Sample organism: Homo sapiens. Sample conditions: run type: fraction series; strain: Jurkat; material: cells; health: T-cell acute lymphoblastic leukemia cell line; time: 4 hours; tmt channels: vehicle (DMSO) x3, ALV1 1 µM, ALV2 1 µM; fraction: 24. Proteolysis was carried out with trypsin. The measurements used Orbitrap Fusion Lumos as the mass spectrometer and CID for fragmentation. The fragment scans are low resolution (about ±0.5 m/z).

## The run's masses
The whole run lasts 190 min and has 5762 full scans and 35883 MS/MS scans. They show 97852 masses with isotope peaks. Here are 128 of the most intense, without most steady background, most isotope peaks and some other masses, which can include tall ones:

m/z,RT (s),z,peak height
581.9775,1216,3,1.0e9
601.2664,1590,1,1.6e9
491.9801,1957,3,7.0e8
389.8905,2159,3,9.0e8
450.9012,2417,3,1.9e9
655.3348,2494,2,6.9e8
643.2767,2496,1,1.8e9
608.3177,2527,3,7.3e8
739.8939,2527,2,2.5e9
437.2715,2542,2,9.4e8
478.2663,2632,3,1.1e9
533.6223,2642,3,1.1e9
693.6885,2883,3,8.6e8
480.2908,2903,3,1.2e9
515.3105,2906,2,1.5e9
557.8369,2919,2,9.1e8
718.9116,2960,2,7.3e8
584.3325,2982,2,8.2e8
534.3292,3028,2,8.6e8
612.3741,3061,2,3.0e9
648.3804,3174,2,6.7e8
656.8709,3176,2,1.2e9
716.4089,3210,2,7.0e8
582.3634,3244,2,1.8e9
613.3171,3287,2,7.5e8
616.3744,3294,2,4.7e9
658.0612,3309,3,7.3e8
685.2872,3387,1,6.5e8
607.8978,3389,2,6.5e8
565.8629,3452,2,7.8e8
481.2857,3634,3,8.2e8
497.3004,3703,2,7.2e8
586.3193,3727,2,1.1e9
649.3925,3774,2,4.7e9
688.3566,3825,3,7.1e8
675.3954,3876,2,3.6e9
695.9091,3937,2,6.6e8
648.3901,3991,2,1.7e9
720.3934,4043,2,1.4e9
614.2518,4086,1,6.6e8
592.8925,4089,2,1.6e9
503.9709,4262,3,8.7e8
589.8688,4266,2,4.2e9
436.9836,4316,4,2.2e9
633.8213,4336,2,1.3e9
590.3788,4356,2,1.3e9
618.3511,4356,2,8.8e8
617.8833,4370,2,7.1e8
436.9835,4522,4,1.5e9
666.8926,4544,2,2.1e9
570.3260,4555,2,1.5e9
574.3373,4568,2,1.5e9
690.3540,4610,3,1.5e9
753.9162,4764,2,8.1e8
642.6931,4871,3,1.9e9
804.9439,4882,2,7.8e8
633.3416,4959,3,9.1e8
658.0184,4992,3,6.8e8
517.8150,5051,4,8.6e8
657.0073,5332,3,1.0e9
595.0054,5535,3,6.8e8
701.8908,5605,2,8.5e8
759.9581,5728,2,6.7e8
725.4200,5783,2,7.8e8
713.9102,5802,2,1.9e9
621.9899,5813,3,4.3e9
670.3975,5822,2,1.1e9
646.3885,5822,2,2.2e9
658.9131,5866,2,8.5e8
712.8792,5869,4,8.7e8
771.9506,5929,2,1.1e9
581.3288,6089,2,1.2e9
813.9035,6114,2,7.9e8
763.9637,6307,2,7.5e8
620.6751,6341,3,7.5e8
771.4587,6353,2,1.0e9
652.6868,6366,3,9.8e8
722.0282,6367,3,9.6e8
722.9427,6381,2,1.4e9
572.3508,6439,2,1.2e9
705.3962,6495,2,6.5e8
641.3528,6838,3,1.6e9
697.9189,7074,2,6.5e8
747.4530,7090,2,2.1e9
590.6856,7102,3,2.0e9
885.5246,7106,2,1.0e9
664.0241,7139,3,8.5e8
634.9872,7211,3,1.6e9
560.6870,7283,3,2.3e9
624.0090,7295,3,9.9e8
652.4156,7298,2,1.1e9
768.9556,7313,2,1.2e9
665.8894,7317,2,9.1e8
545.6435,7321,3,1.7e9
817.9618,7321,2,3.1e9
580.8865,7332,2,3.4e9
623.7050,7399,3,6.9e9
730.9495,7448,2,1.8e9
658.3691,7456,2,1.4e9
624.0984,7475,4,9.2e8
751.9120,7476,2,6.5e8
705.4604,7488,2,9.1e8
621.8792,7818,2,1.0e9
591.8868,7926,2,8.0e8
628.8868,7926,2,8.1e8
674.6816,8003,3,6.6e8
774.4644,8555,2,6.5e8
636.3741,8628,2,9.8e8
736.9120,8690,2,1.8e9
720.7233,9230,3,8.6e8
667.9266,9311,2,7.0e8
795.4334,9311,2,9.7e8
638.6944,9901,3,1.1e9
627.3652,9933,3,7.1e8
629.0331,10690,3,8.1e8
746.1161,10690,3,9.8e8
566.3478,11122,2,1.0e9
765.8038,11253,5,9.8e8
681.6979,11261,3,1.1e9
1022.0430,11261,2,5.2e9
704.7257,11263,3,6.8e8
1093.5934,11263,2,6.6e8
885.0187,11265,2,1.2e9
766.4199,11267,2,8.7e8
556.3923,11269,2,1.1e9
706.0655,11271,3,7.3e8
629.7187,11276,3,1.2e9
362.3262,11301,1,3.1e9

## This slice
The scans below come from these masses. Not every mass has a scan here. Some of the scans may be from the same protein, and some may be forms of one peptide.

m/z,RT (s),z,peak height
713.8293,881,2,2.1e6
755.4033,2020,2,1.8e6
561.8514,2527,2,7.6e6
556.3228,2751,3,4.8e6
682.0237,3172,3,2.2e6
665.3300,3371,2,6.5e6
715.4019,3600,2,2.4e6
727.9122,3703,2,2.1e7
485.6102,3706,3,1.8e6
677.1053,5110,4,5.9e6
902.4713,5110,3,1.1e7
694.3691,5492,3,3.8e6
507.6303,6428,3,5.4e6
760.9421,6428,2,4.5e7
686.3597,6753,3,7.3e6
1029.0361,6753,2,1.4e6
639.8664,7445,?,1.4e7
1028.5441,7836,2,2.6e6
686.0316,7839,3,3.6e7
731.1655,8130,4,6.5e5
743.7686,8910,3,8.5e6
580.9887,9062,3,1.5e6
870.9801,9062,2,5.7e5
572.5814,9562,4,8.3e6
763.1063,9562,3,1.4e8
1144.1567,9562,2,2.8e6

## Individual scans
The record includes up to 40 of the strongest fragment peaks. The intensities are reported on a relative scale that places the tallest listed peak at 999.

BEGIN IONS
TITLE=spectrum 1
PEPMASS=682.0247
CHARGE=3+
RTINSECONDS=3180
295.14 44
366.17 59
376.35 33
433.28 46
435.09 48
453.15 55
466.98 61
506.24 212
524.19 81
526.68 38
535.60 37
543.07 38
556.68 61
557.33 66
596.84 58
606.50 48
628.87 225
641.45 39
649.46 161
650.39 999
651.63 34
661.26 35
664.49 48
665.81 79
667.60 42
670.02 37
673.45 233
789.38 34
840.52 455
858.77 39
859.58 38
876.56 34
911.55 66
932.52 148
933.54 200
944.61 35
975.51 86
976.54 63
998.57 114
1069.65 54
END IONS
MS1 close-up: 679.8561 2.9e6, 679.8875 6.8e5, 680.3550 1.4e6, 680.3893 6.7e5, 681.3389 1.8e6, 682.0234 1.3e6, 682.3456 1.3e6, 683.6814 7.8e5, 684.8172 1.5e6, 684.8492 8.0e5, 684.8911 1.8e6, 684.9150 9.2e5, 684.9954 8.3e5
Peak assignments: 466.98: y8^2, 535.60: y9^2, 789.38: b5, 932.52: y8, 975.51: b7, 976.54: b7 isotope, 1069.65: y9
Suggested sequence: (tmt)-VDESESVHPYVTPVTR, probability 90%

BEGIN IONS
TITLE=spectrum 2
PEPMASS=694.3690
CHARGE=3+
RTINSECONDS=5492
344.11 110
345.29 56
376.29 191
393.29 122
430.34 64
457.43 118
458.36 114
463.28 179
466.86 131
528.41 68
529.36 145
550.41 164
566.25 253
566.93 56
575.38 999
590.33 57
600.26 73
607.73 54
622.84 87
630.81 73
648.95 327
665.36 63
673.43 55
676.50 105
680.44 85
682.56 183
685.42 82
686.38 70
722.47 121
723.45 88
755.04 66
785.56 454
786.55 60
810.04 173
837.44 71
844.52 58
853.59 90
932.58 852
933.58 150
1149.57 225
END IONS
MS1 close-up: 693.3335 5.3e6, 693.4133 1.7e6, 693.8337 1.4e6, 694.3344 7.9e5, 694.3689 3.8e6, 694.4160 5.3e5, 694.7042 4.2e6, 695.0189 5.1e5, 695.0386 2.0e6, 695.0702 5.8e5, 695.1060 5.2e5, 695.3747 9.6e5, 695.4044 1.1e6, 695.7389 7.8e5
Peak assignments: 376.29: y1, 393.29: b5^2, 466.86: b6^2, 550.41: y3, 575.38: y9^2, 622.84: b9^2, 648.95: y10^2, 665.36: y4, 680.44: b10^2, 722.47: y5, 785.56: b5, 786.55: b5 isotope, 810.04: b13^2, 837.44: y6, 844.52: b14-H2O^2, 853.59: b14^2, 932.58: b6, 933.58: b6 isotope, 1149.57: y9
Suggested sequence: (tmt)-TIQNVFPQSDGDSSK(tmt), probability 99%

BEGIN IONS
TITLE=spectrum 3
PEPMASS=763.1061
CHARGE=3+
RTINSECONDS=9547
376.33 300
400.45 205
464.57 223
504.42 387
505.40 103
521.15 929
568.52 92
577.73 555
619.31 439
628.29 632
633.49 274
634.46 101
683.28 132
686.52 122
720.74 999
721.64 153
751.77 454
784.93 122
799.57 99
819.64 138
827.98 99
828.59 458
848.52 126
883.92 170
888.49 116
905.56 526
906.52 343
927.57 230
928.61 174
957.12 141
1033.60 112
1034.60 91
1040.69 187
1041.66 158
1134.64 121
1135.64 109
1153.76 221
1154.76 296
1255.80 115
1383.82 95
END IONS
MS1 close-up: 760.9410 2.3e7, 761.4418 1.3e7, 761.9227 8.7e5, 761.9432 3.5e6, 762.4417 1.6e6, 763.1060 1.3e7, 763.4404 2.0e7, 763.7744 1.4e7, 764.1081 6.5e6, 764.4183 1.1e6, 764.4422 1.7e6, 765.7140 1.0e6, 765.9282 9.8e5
Peak assignments: 376.33: y1, 400.45: b6^2, 464.57: b7^2, 504.42: y2, 505.40: y2 isotope, 521.15: b8^2, 577.73: b9^2, 628.29: b10^2, 633.49: y3, 634.46: y3 isotope, 686.52: b5, 720.74: b12^2, 784.93: b13^2, 799.57: b6, 827.98: b14^2, 848.52: y5, 888.49: y6-NH3, 905.56: y6, 906.52: y6 isotope, 927.57: b7, 928.61: b7 isotope, 1033.60: y7, 1034.60: y7 isotope, 1040.69: b8, 1041.66: b8 isotope, 1134.64: y8, 1135.64: y8 isotope, 1153.76: b9
Suggested sequence: (tmt)-SLAANLQLLTQGQSEQK(tmt), probability 99%

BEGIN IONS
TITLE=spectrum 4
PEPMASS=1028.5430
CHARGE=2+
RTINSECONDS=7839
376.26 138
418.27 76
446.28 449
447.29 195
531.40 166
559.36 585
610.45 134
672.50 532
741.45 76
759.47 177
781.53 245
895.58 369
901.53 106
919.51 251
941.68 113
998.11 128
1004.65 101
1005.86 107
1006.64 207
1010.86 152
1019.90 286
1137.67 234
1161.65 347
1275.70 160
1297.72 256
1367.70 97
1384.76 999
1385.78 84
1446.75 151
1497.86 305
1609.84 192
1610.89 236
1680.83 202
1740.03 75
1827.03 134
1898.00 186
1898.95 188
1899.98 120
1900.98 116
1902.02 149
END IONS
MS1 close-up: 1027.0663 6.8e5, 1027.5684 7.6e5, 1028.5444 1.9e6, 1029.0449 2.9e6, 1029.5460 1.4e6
Peak assignments: 376.26: y1, 418.27: a2, 446.28: b2, 531.40: a3, 559.36: b3, 610.45: y3, 672.50: b4, 741.45: b5-H2O, 759.47: b5, 781.53: y5, 895.58: y6, 901.53: b6-H2O, 919.51: b6, 1004.65: a7, 1006.64: y7-H2O, 1019.90: prec-H2O^2, 1137.67: y8, 1161.65: b8, 1275.70: b9, 1297.72: y9, 1367.70: y10-NH3, 1384.76: y10, 1385.78: y10 isotope, 1446.75: b11, 1497.86: y11, 1609.84: b12, 1610.89: y12, 1680.83: b13, 1740.03: y13
Suggested sequence: (tmt)-SELISC(cam)IENGNYAK(tmt), probability 99%

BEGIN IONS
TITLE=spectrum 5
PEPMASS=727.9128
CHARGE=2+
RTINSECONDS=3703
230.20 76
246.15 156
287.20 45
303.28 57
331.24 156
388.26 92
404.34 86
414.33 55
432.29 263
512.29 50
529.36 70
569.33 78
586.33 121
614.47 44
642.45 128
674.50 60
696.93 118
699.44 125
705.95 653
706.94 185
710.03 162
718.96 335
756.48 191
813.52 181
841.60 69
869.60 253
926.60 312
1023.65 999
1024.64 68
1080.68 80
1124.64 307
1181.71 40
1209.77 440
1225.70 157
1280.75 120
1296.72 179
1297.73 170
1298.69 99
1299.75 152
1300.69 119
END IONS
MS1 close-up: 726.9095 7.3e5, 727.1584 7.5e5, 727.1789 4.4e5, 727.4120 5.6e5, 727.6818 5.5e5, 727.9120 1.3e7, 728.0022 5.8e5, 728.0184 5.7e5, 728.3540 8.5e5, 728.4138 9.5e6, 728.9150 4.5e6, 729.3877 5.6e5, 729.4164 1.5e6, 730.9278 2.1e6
Peak assignments: 246.15: y2, 303.28: a1, 331.24: b1, 404.34: a2, 432.29: y4 or b2, 569.33: y6-NH3, 586.33: y6, 614.47: a4, 642.45: b4, 699.44: y7 or b5, 718.96: prec-H2O^2, 756.48: y8 or b6, 813.52: y9, 841.60: a7, 869.60: b7, 926.60: y10, 1023.65: y11, 1024.64: y11 isotope, 1080.68: b10, 1124.64: y12, 1181.71: a11, 1209.77: b11, 1280.75: b12
Suggested sequence: (tmt)-TTPLGGLGPGEAR, probability 99%

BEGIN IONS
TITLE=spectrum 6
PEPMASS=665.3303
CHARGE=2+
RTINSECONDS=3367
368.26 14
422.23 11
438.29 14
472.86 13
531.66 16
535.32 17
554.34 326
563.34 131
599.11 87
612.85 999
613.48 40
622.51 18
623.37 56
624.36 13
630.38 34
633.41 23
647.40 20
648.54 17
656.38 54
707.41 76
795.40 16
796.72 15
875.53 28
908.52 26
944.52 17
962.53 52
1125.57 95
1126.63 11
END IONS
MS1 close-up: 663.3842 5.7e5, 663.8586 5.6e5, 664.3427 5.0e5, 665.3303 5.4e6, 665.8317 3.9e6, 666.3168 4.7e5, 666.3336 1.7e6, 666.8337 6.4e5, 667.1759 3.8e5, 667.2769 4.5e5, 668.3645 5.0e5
Peak assignments: 368.26: y3, 623.37: y6, 624.36: y6 isotope, 656.38: prec-H2O^2, 707.41: b4, 875.53: b6, 944.52: b7-H2O, 962.53: b7, 1125.57: b8, 1126.63: b8 isotope
Suggested sequence: (tmt)-YGEQPASYVS, probability 90%

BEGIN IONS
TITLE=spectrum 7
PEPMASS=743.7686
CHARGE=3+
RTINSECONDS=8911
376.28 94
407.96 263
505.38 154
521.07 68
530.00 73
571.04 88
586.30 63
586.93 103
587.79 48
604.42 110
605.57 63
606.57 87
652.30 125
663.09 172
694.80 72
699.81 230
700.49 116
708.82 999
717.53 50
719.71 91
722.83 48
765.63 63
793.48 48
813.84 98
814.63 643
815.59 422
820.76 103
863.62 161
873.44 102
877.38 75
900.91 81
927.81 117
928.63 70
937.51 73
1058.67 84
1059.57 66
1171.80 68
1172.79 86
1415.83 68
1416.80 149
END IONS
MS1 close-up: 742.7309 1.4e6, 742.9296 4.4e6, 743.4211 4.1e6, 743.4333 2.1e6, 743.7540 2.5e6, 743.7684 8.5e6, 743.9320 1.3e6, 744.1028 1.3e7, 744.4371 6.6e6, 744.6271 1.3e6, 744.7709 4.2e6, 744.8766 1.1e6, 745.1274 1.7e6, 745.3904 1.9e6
Peak assignments: 376.28: y1, 407.96: y5^2, 505.38: y2, 521.07: b7-H2O^2, 530.00: b7^2, 604.42: y3, 652.30: b9^2, 663.09: y13^3, 708.82: b10^2, 717.53: y4, 813.84: b12^2 or y10-H2O^2, 814.63: y5, 815.59: y5 isotope, 873.44: y11^2, 927.81: b14^2 or y6, 1058.67: b7, 1059.57: b7 isotope, 1171.80: y8, 1415.83: b10
Suggested sequence: NELQTDK(tmt)PFIPLVEK(tmt), probability 98%

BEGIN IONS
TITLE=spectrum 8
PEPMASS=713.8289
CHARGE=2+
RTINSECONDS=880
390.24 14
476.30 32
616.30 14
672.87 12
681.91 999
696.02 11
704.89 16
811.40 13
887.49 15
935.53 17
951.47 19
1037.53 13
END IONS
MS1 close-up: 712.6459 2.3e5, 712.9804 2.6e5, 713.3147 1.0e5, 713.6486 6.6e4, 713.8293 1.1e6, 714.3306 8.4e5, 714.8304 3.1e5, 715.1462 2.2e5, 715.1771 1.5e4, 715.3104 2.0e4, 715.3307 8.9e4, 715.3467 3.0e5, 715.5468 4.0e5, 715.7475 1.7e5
Peak assignments: 390.24: y3, 476.30: b2, 811.40: b5, 1037.53: b7
Suggested sequence: (tmt)-MDM(ox)TSPEQSR, probability 80%; or (tmt)-M(ox)DMTSPEQSR, probability 10%

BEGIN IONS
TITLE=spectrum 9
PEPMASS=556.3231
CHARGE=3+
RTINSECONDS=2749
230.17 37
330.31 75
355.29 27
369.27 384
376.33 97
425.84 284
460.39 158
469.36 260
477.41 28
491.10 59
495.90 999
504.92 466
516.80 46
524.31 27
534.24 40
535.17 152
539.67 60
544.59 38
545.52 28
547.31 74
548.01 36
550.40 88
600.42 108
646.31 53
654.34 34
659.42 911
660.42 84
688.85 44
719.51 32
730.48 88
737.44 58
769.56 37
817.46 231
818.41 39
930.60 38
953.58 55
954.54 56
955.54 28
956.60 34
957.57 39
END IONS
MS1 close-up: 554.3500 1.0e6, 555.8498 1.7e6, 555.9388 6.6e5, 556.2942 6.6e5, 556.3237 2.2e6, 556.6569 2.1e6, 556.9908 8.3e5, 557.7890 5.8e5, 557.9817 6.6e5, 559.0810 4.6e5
Peak assignments: 330.31: y4^2, 369.27: b5^2, 376.33: y1, 425.84: b6^2, 460.39: b7-H2O^2, 469.36: b7^2, 495.90: b8-H2O^2, 504.92: b8^2, 534.24: y8^2, 550.40: prec-H2O^3, 600.42: b4, 646.31: b11^2, 659.42: y4, 660.42: y4 isotope, 719.51: b5-H2O, 730.48: y5, 737.44: b5, 817.46: y6, 818.41: y6 isotope, 930.60: y7
Suggested sequence: (tmt)-SPSVHISAPGEK(tmt), probability 99%

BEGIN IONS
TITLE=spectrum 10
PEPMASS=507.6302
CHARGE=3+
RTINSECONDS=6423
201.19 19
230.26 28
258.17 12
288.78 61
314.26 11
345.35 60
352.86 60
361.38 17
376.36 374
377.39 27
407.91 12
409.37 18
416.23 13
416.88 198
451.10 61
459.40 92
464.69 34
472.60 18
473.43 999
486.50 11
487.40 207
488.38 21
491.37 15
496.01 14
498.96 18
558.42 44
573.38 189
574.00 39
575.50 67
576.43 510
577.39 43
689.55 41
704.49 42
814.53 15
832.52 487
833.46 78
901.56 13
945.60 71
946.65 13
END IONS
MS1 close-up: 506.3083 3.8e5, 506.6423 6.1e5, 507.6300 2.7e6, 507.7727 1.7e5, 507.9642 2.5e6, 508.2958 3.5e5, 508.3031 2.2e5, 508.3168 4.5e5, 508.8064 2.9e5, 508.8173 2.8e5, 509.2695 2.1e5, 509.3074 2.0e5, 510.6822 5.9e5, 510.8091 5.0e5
Peak assignments: 345.35: y4^2, 352.86: b4^2, 376.36: y1, 377.39: y1 isotope, 416.88: b5^2, 473.43: b6^2, 487.40: y2-H2O, 573.38: b8^2, 575.50: b3, 576.43: y3, 577.39: y3 isotope, 689.55: y4, 704.49: b4, 832.52: b5, 833.46: b5 isotope, 945.60: b6
Suggested sequence: (tmt)-LTMEQIAEK(tmt), probability 99%

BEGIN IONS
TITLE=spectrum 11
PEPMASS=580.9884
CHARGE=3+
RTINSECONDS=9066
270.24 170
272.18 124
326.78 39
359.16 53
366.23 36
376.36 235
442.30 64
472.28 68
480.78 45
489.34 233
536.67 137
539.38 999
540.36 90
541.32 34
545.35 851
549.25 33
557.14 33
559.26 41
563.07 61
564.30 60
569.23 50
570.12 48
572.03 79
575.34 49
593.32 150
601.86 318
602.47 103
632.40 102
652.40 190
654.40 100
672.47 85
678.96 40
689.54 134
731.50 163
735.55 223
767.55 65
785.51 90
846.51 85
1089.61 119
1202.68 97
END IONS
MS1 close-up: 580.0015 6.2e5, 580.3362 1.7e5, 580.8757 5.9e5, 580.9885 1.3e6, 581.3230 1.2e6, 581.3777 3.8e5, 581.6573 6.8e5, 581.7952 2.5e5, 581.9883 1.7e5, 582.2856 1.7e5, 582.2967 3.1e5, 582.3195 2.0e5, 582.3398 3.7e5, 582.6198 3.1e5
Peak assignments: 270.24: y5^2, 272.18: y2, 326.78: y6^2, 366.23: b5^2, 442.30: y4, 480.78: b7^2, 539.38: y5, 540.36: y5 isotope, 545.35: b8^2, 575.34: prec-H2O^3, 601.86: b9^2, 632.40: b4, 652.40: y6, 678.96: b11^2, 731.50: b5, 735.55: b12^2, 846.51: b6, 1089.61: b8, 1202.68: b9
Suggested sequence: (tmt)-VATMVDNELPGLPR, probability 99%

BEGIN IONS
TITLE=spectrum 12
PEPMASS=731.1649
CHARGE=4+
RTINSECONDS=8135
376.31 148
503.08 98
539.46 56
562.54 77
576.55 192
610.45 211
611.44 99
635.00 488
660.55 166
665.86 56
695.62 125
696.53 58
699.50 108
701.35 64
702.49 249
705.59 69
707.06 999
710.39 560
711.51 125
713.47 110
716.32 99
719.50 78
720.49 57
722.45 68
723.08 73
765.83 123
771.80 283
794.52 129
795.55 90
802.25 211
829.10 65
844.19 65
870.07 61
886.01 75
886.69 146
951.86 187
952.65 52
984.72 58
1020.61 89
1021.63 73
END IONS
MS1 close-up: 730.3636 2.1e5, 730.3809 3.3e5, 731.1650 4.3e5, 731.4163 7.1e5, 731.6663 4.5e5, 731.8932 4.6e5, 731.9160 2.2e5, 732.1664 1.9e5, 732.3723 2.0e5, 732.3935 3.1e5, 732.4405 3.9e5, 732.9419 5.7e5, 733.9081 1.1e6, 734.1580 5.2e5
Peak assignments: 376.31: y1, 562.54: y3, 576.55: y8^2, 610.45: b4, 611.44: b4 isotope, 635.00: y13^3, 660.55: y10^2, 707.06: prec-H3PO4^4, 710.39: y15^3, 771.80: y17^3 or y18-H3PO4^3, 794.52: b6, 802.25: b11^2, 886.01: b13^2, 951.86: y13^2, 1020.61: b8, 1021.63: b8 isotope
Suggested sequence: (tmt)-LAPVPSPEPQK(tmt)PAPVS(ph)PESVK(tmt), probability 75%; or (tmt)-LAPVPSPEPQK(tmt)PAPVSPES(ph)VK(tmt), probability 10%

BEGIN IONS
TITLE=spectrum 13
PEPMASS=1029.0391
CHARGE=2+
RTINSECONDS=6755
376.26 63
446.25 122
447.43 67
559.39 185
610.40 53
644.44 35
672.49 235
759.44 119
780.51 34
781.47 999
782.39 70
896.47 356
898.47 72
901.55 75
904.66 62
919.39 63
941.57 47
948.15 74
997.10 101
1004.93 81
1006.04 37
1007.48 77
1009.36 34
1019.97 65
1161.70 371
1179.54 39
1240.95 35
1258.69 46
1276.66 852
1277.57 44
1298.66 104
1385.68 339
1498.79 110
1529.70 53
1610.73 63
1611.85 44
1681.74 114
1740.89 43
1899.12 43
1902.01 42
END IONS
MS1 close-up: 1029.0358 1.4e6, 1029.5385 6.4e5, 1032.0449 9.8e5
Relative to scan 4, this peptide measures about 0.99 Da heavier. The peaks in common include scan 4's b3, b4, b5, b6, b8, y1, y3 and y5.
Peak assignments: 376.26: y1, 446.25: b2, 559.39: b3, 610.40: y3, 644.44: a4, 672.49: b4, 759.44: b5, 781.47: y5, 782.39: y5 isotope, 896.47: y6, 901.55: b6-H2O, 919.39: b6, 1007.48: y7-H2O, 1019.97: prec-H2O^2, 1161.70: b8, 1258.69: b9-H2O, 1276.66: b9, 1277.57: b9 isotope, 1298.66: y9, 1385.68: y10, 1498.79: y11, 1610.73: b12, 1681.74: b13, 1740.89: y13
Suggested sequence: (tmt)-SELISC(cam)IEN(deam)GNYAK(tmt), probability 99%

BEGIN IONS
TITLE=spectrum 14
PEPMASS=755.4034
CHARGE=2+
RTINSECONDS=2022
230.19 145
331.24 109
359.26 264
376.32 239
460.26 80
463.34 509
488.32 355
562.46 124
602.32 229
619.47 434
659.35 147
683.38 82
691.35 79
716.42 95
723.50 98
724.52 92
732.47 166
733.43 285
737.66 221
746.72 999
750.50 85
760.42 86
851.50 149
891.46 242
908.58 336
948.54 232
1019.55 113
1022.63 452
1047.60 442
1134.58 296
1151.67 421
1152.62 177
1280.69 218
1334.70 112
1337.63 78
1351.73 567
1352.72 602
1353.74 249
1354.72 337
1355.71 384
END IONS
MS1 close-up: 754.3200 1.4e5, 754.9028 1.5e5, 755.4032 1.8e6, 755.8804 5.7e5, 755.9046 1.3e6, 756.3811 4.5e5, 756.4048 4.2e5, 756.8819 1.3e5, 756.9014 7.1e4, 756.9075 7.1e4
Peak assignments: 331.24: a1, 359.26: b1, 376.32: y1, 460.26: a2, 463.34: y2, 488.32: b2, 562.46: y3, 602.32: b3, 619.47: y4, 659.35: b4, 732.47: y5-H2O or a5, 733.43: y5-NH3, 746.72: prec-H2O^2, 750.50: y5, 760.42: b5, 851.50: y6, 891.46: b6, 908.58: y7, 948.54: b7, 1019.55: a8, 1022.63: y8, 1047.60: b8, 1134.58: b9, 1151.67: y9, 1152.62: y9 isotope
Suggested sequence: (tmt)-EENGTMGVSK(tmt), probability 99%

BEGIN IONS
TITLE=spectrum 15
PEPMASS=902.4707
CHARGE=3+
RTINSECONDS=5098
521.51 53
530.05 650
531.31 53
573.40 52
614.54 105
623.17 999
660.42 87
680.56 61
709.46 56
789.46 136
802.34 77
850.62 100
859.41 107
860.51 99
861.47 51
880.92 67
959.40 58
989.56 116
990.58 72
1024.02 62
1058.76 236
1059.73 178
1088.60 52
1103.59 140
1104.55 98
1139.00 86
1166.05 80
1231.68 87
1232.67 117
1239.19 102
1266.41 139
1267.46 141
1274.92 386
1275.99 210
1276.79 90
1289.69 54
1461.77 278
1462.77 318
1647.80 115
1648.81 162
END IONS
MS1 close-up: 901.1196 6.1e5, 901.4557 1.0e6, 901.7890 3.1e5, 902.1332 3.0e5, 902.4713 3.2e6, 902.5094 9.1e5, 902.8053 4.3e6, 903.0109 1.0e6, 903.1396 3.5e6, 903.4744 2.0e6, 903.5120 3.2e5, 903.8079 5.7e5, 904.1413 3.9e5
Peak assignments: 530.05: y5^2, 531.31: b3, 573.40: y11^3, 623.17: y7^2, 660.42: b4, 680.56: y8^2, 789.46: b5, 802.34: y10^2, 859.41: y11^2, 959.40: y13^2, 989.56: b7, 990.58: b7 isotope, 1058.76: y5, 1059.73: y5 isotope, 1103.59: b8, 1104.55: b8 isotope, 1139.00: y16^2, 1166.05: b17^2, 1289.69: b9, 1461.77: b11, 1462.77: b11 isotope, 1647.80: b13
Suggested sequence: (tmt)-SLTEEAENWGDGEPNNK(tmt)K(tmt), probability 99%

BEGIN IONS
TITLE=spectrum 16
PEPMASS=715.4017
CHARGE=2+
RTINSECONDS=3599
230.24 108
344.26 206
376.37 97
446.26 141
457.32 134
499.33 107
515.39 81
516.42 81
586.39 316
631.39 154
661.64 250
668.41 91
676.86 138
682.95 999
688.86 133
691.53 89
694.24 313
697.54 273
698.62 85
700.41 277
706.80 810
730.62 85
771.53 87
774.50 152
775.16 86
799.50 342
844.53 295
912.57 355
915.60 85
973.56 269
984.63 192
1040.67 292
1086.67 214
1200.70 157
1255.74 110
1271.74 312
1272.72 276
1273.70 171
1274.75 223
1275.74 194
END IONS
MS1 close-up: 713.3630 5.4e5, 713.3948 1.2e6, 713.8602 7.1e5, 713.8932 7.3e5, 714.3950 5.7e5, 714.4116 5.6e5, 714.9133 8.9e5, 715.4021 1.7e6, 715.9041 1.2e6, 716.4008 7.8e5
Peak assignments: 344.26: b1, 457.32: b2, 586.39: b3, 631.39: y5, 700.41: b4, 706.80: prec-H2O^2, 771.53: a5, 799.50: b5, 844.53: y7, 912.57: b6, 973.56: y8, 1040.67: b7, 1086.67: y9, 1255.74: b9
Suggested sequence: (tmt)-NLENVIQSQR, probability 99%

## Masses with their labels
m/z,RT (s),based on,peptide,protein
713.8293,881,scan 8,(tmt)-MDM(ox)TSPEQSR (site uncertain),CHAMP1
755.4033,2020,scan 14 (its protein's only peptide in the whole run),(tmt)-EENGTMGVSK(tmt),THOC2 (rests on one peptide)
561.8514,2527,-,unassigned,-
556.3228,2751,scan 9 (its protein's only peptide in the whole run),(tmt)-SPSVHISAPGEK(tmt),REXO1 (rests on one peptide)
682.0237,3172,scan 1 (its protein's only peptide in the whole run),(tmt)-VDESESVHPYVTPVTR,NBEAL1 (rests on one peptide)
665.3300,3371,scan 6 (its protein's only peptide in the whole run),(tmt)-YGEQPASYVS,AKIRIN2 (rests on one peptide)
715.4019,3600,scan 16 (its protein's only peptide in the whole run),(tmt)-NLENVIQSQR,RPGRIP1L (rests on one peptide)
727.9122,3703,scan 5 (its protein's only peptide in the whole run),(tmt)-TTPLGGLGPGEAR,FBRSL1 (rests on one peptide)
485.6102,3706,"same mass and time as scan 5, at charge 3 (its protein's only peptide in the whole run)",(tmt)-TTPLGGLGPGEAR,FBRSL1 (rests on one peptide)
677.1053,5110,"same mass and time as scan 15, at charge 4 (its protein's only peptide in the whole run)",(tmt)-SLTEEAENWGDGEPNNK(tmt)K(tmt),SELL (rests on one peptide)
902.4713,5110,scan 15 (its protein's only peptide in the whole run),(tmt)-SLTEEAENWGDGEPNNK(tmt)K(tmt),SELL (rests on one peptide)
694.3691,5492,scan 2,(tmt)-TIQNVFPQSDGDSSK(tmt),HSPA4L
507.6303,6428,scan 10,(tmt)-LTMEQIAEK(tmt),POLR2A
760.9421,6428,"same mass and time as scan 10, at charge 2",(tmt)-LTMEQIAEK(tmt),POLR2A
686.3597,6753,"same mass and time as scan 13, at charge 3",(tmt)-SELISC(cam)IEN(deam)GNYAK(tmt),BRD1
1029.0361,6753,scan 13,(tmt)-SELISC(cam)IEN(deam)GNYAK(tmt),BRD1
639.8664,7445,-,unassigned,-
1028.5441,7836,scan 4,(tmt)-SELISC(cam)IENGNYAK(tmt),BRD1
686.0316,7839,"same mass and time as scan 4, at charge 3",(tmt)-SELISC(cam)IENGNYAK(tmt),BRD1
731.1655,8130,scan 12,(tmt)-LAPVPSPEPQK(tmt)PAPVS(ph)PESVK(tmt) (site uncertain),CHAMP1
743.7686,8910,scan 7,NELQTDK(tmt)PFIPLVEK(tmt),ARMT1
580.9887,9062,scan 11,(tmt)-VATMVDNELPGLPR,POLR2A
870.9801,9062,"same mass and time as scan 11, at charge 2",(tmt)-VATMVDNELPGLPR,POLR2A
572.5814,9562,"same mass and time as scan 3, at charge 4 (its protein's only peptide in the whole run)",(tmt)-SLAANLQLLTQGQSEQK(tmt),TBCD (rests on one peptide)
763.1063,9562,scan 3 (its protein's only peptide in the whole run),(tmt)-SLAANLQLLTQGQSEQK(tmt),TBCD (rests on one peptide)
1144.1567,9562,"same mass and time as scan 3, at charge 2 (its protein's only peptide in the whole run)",(tmt)-SLAANLQLLTQGQSEQK(tmt),TBCD (rests on one peptide)

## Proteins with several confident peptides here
- Scans 8 and 12: 2 peptides of Chromosome alignment-maintaining phosphoprotein 1 (CHAMP1, Q96JM3). These scans cover residues 199-219 and 671-680 of its 812 residues.
- Scans 10 and 11: 2 peptides of DNA-directed RNA polymerase II subunit RPB1 (POLR2A, P24928). These scans cover residues 314-327 and 1226-1234 of its 1970 residues.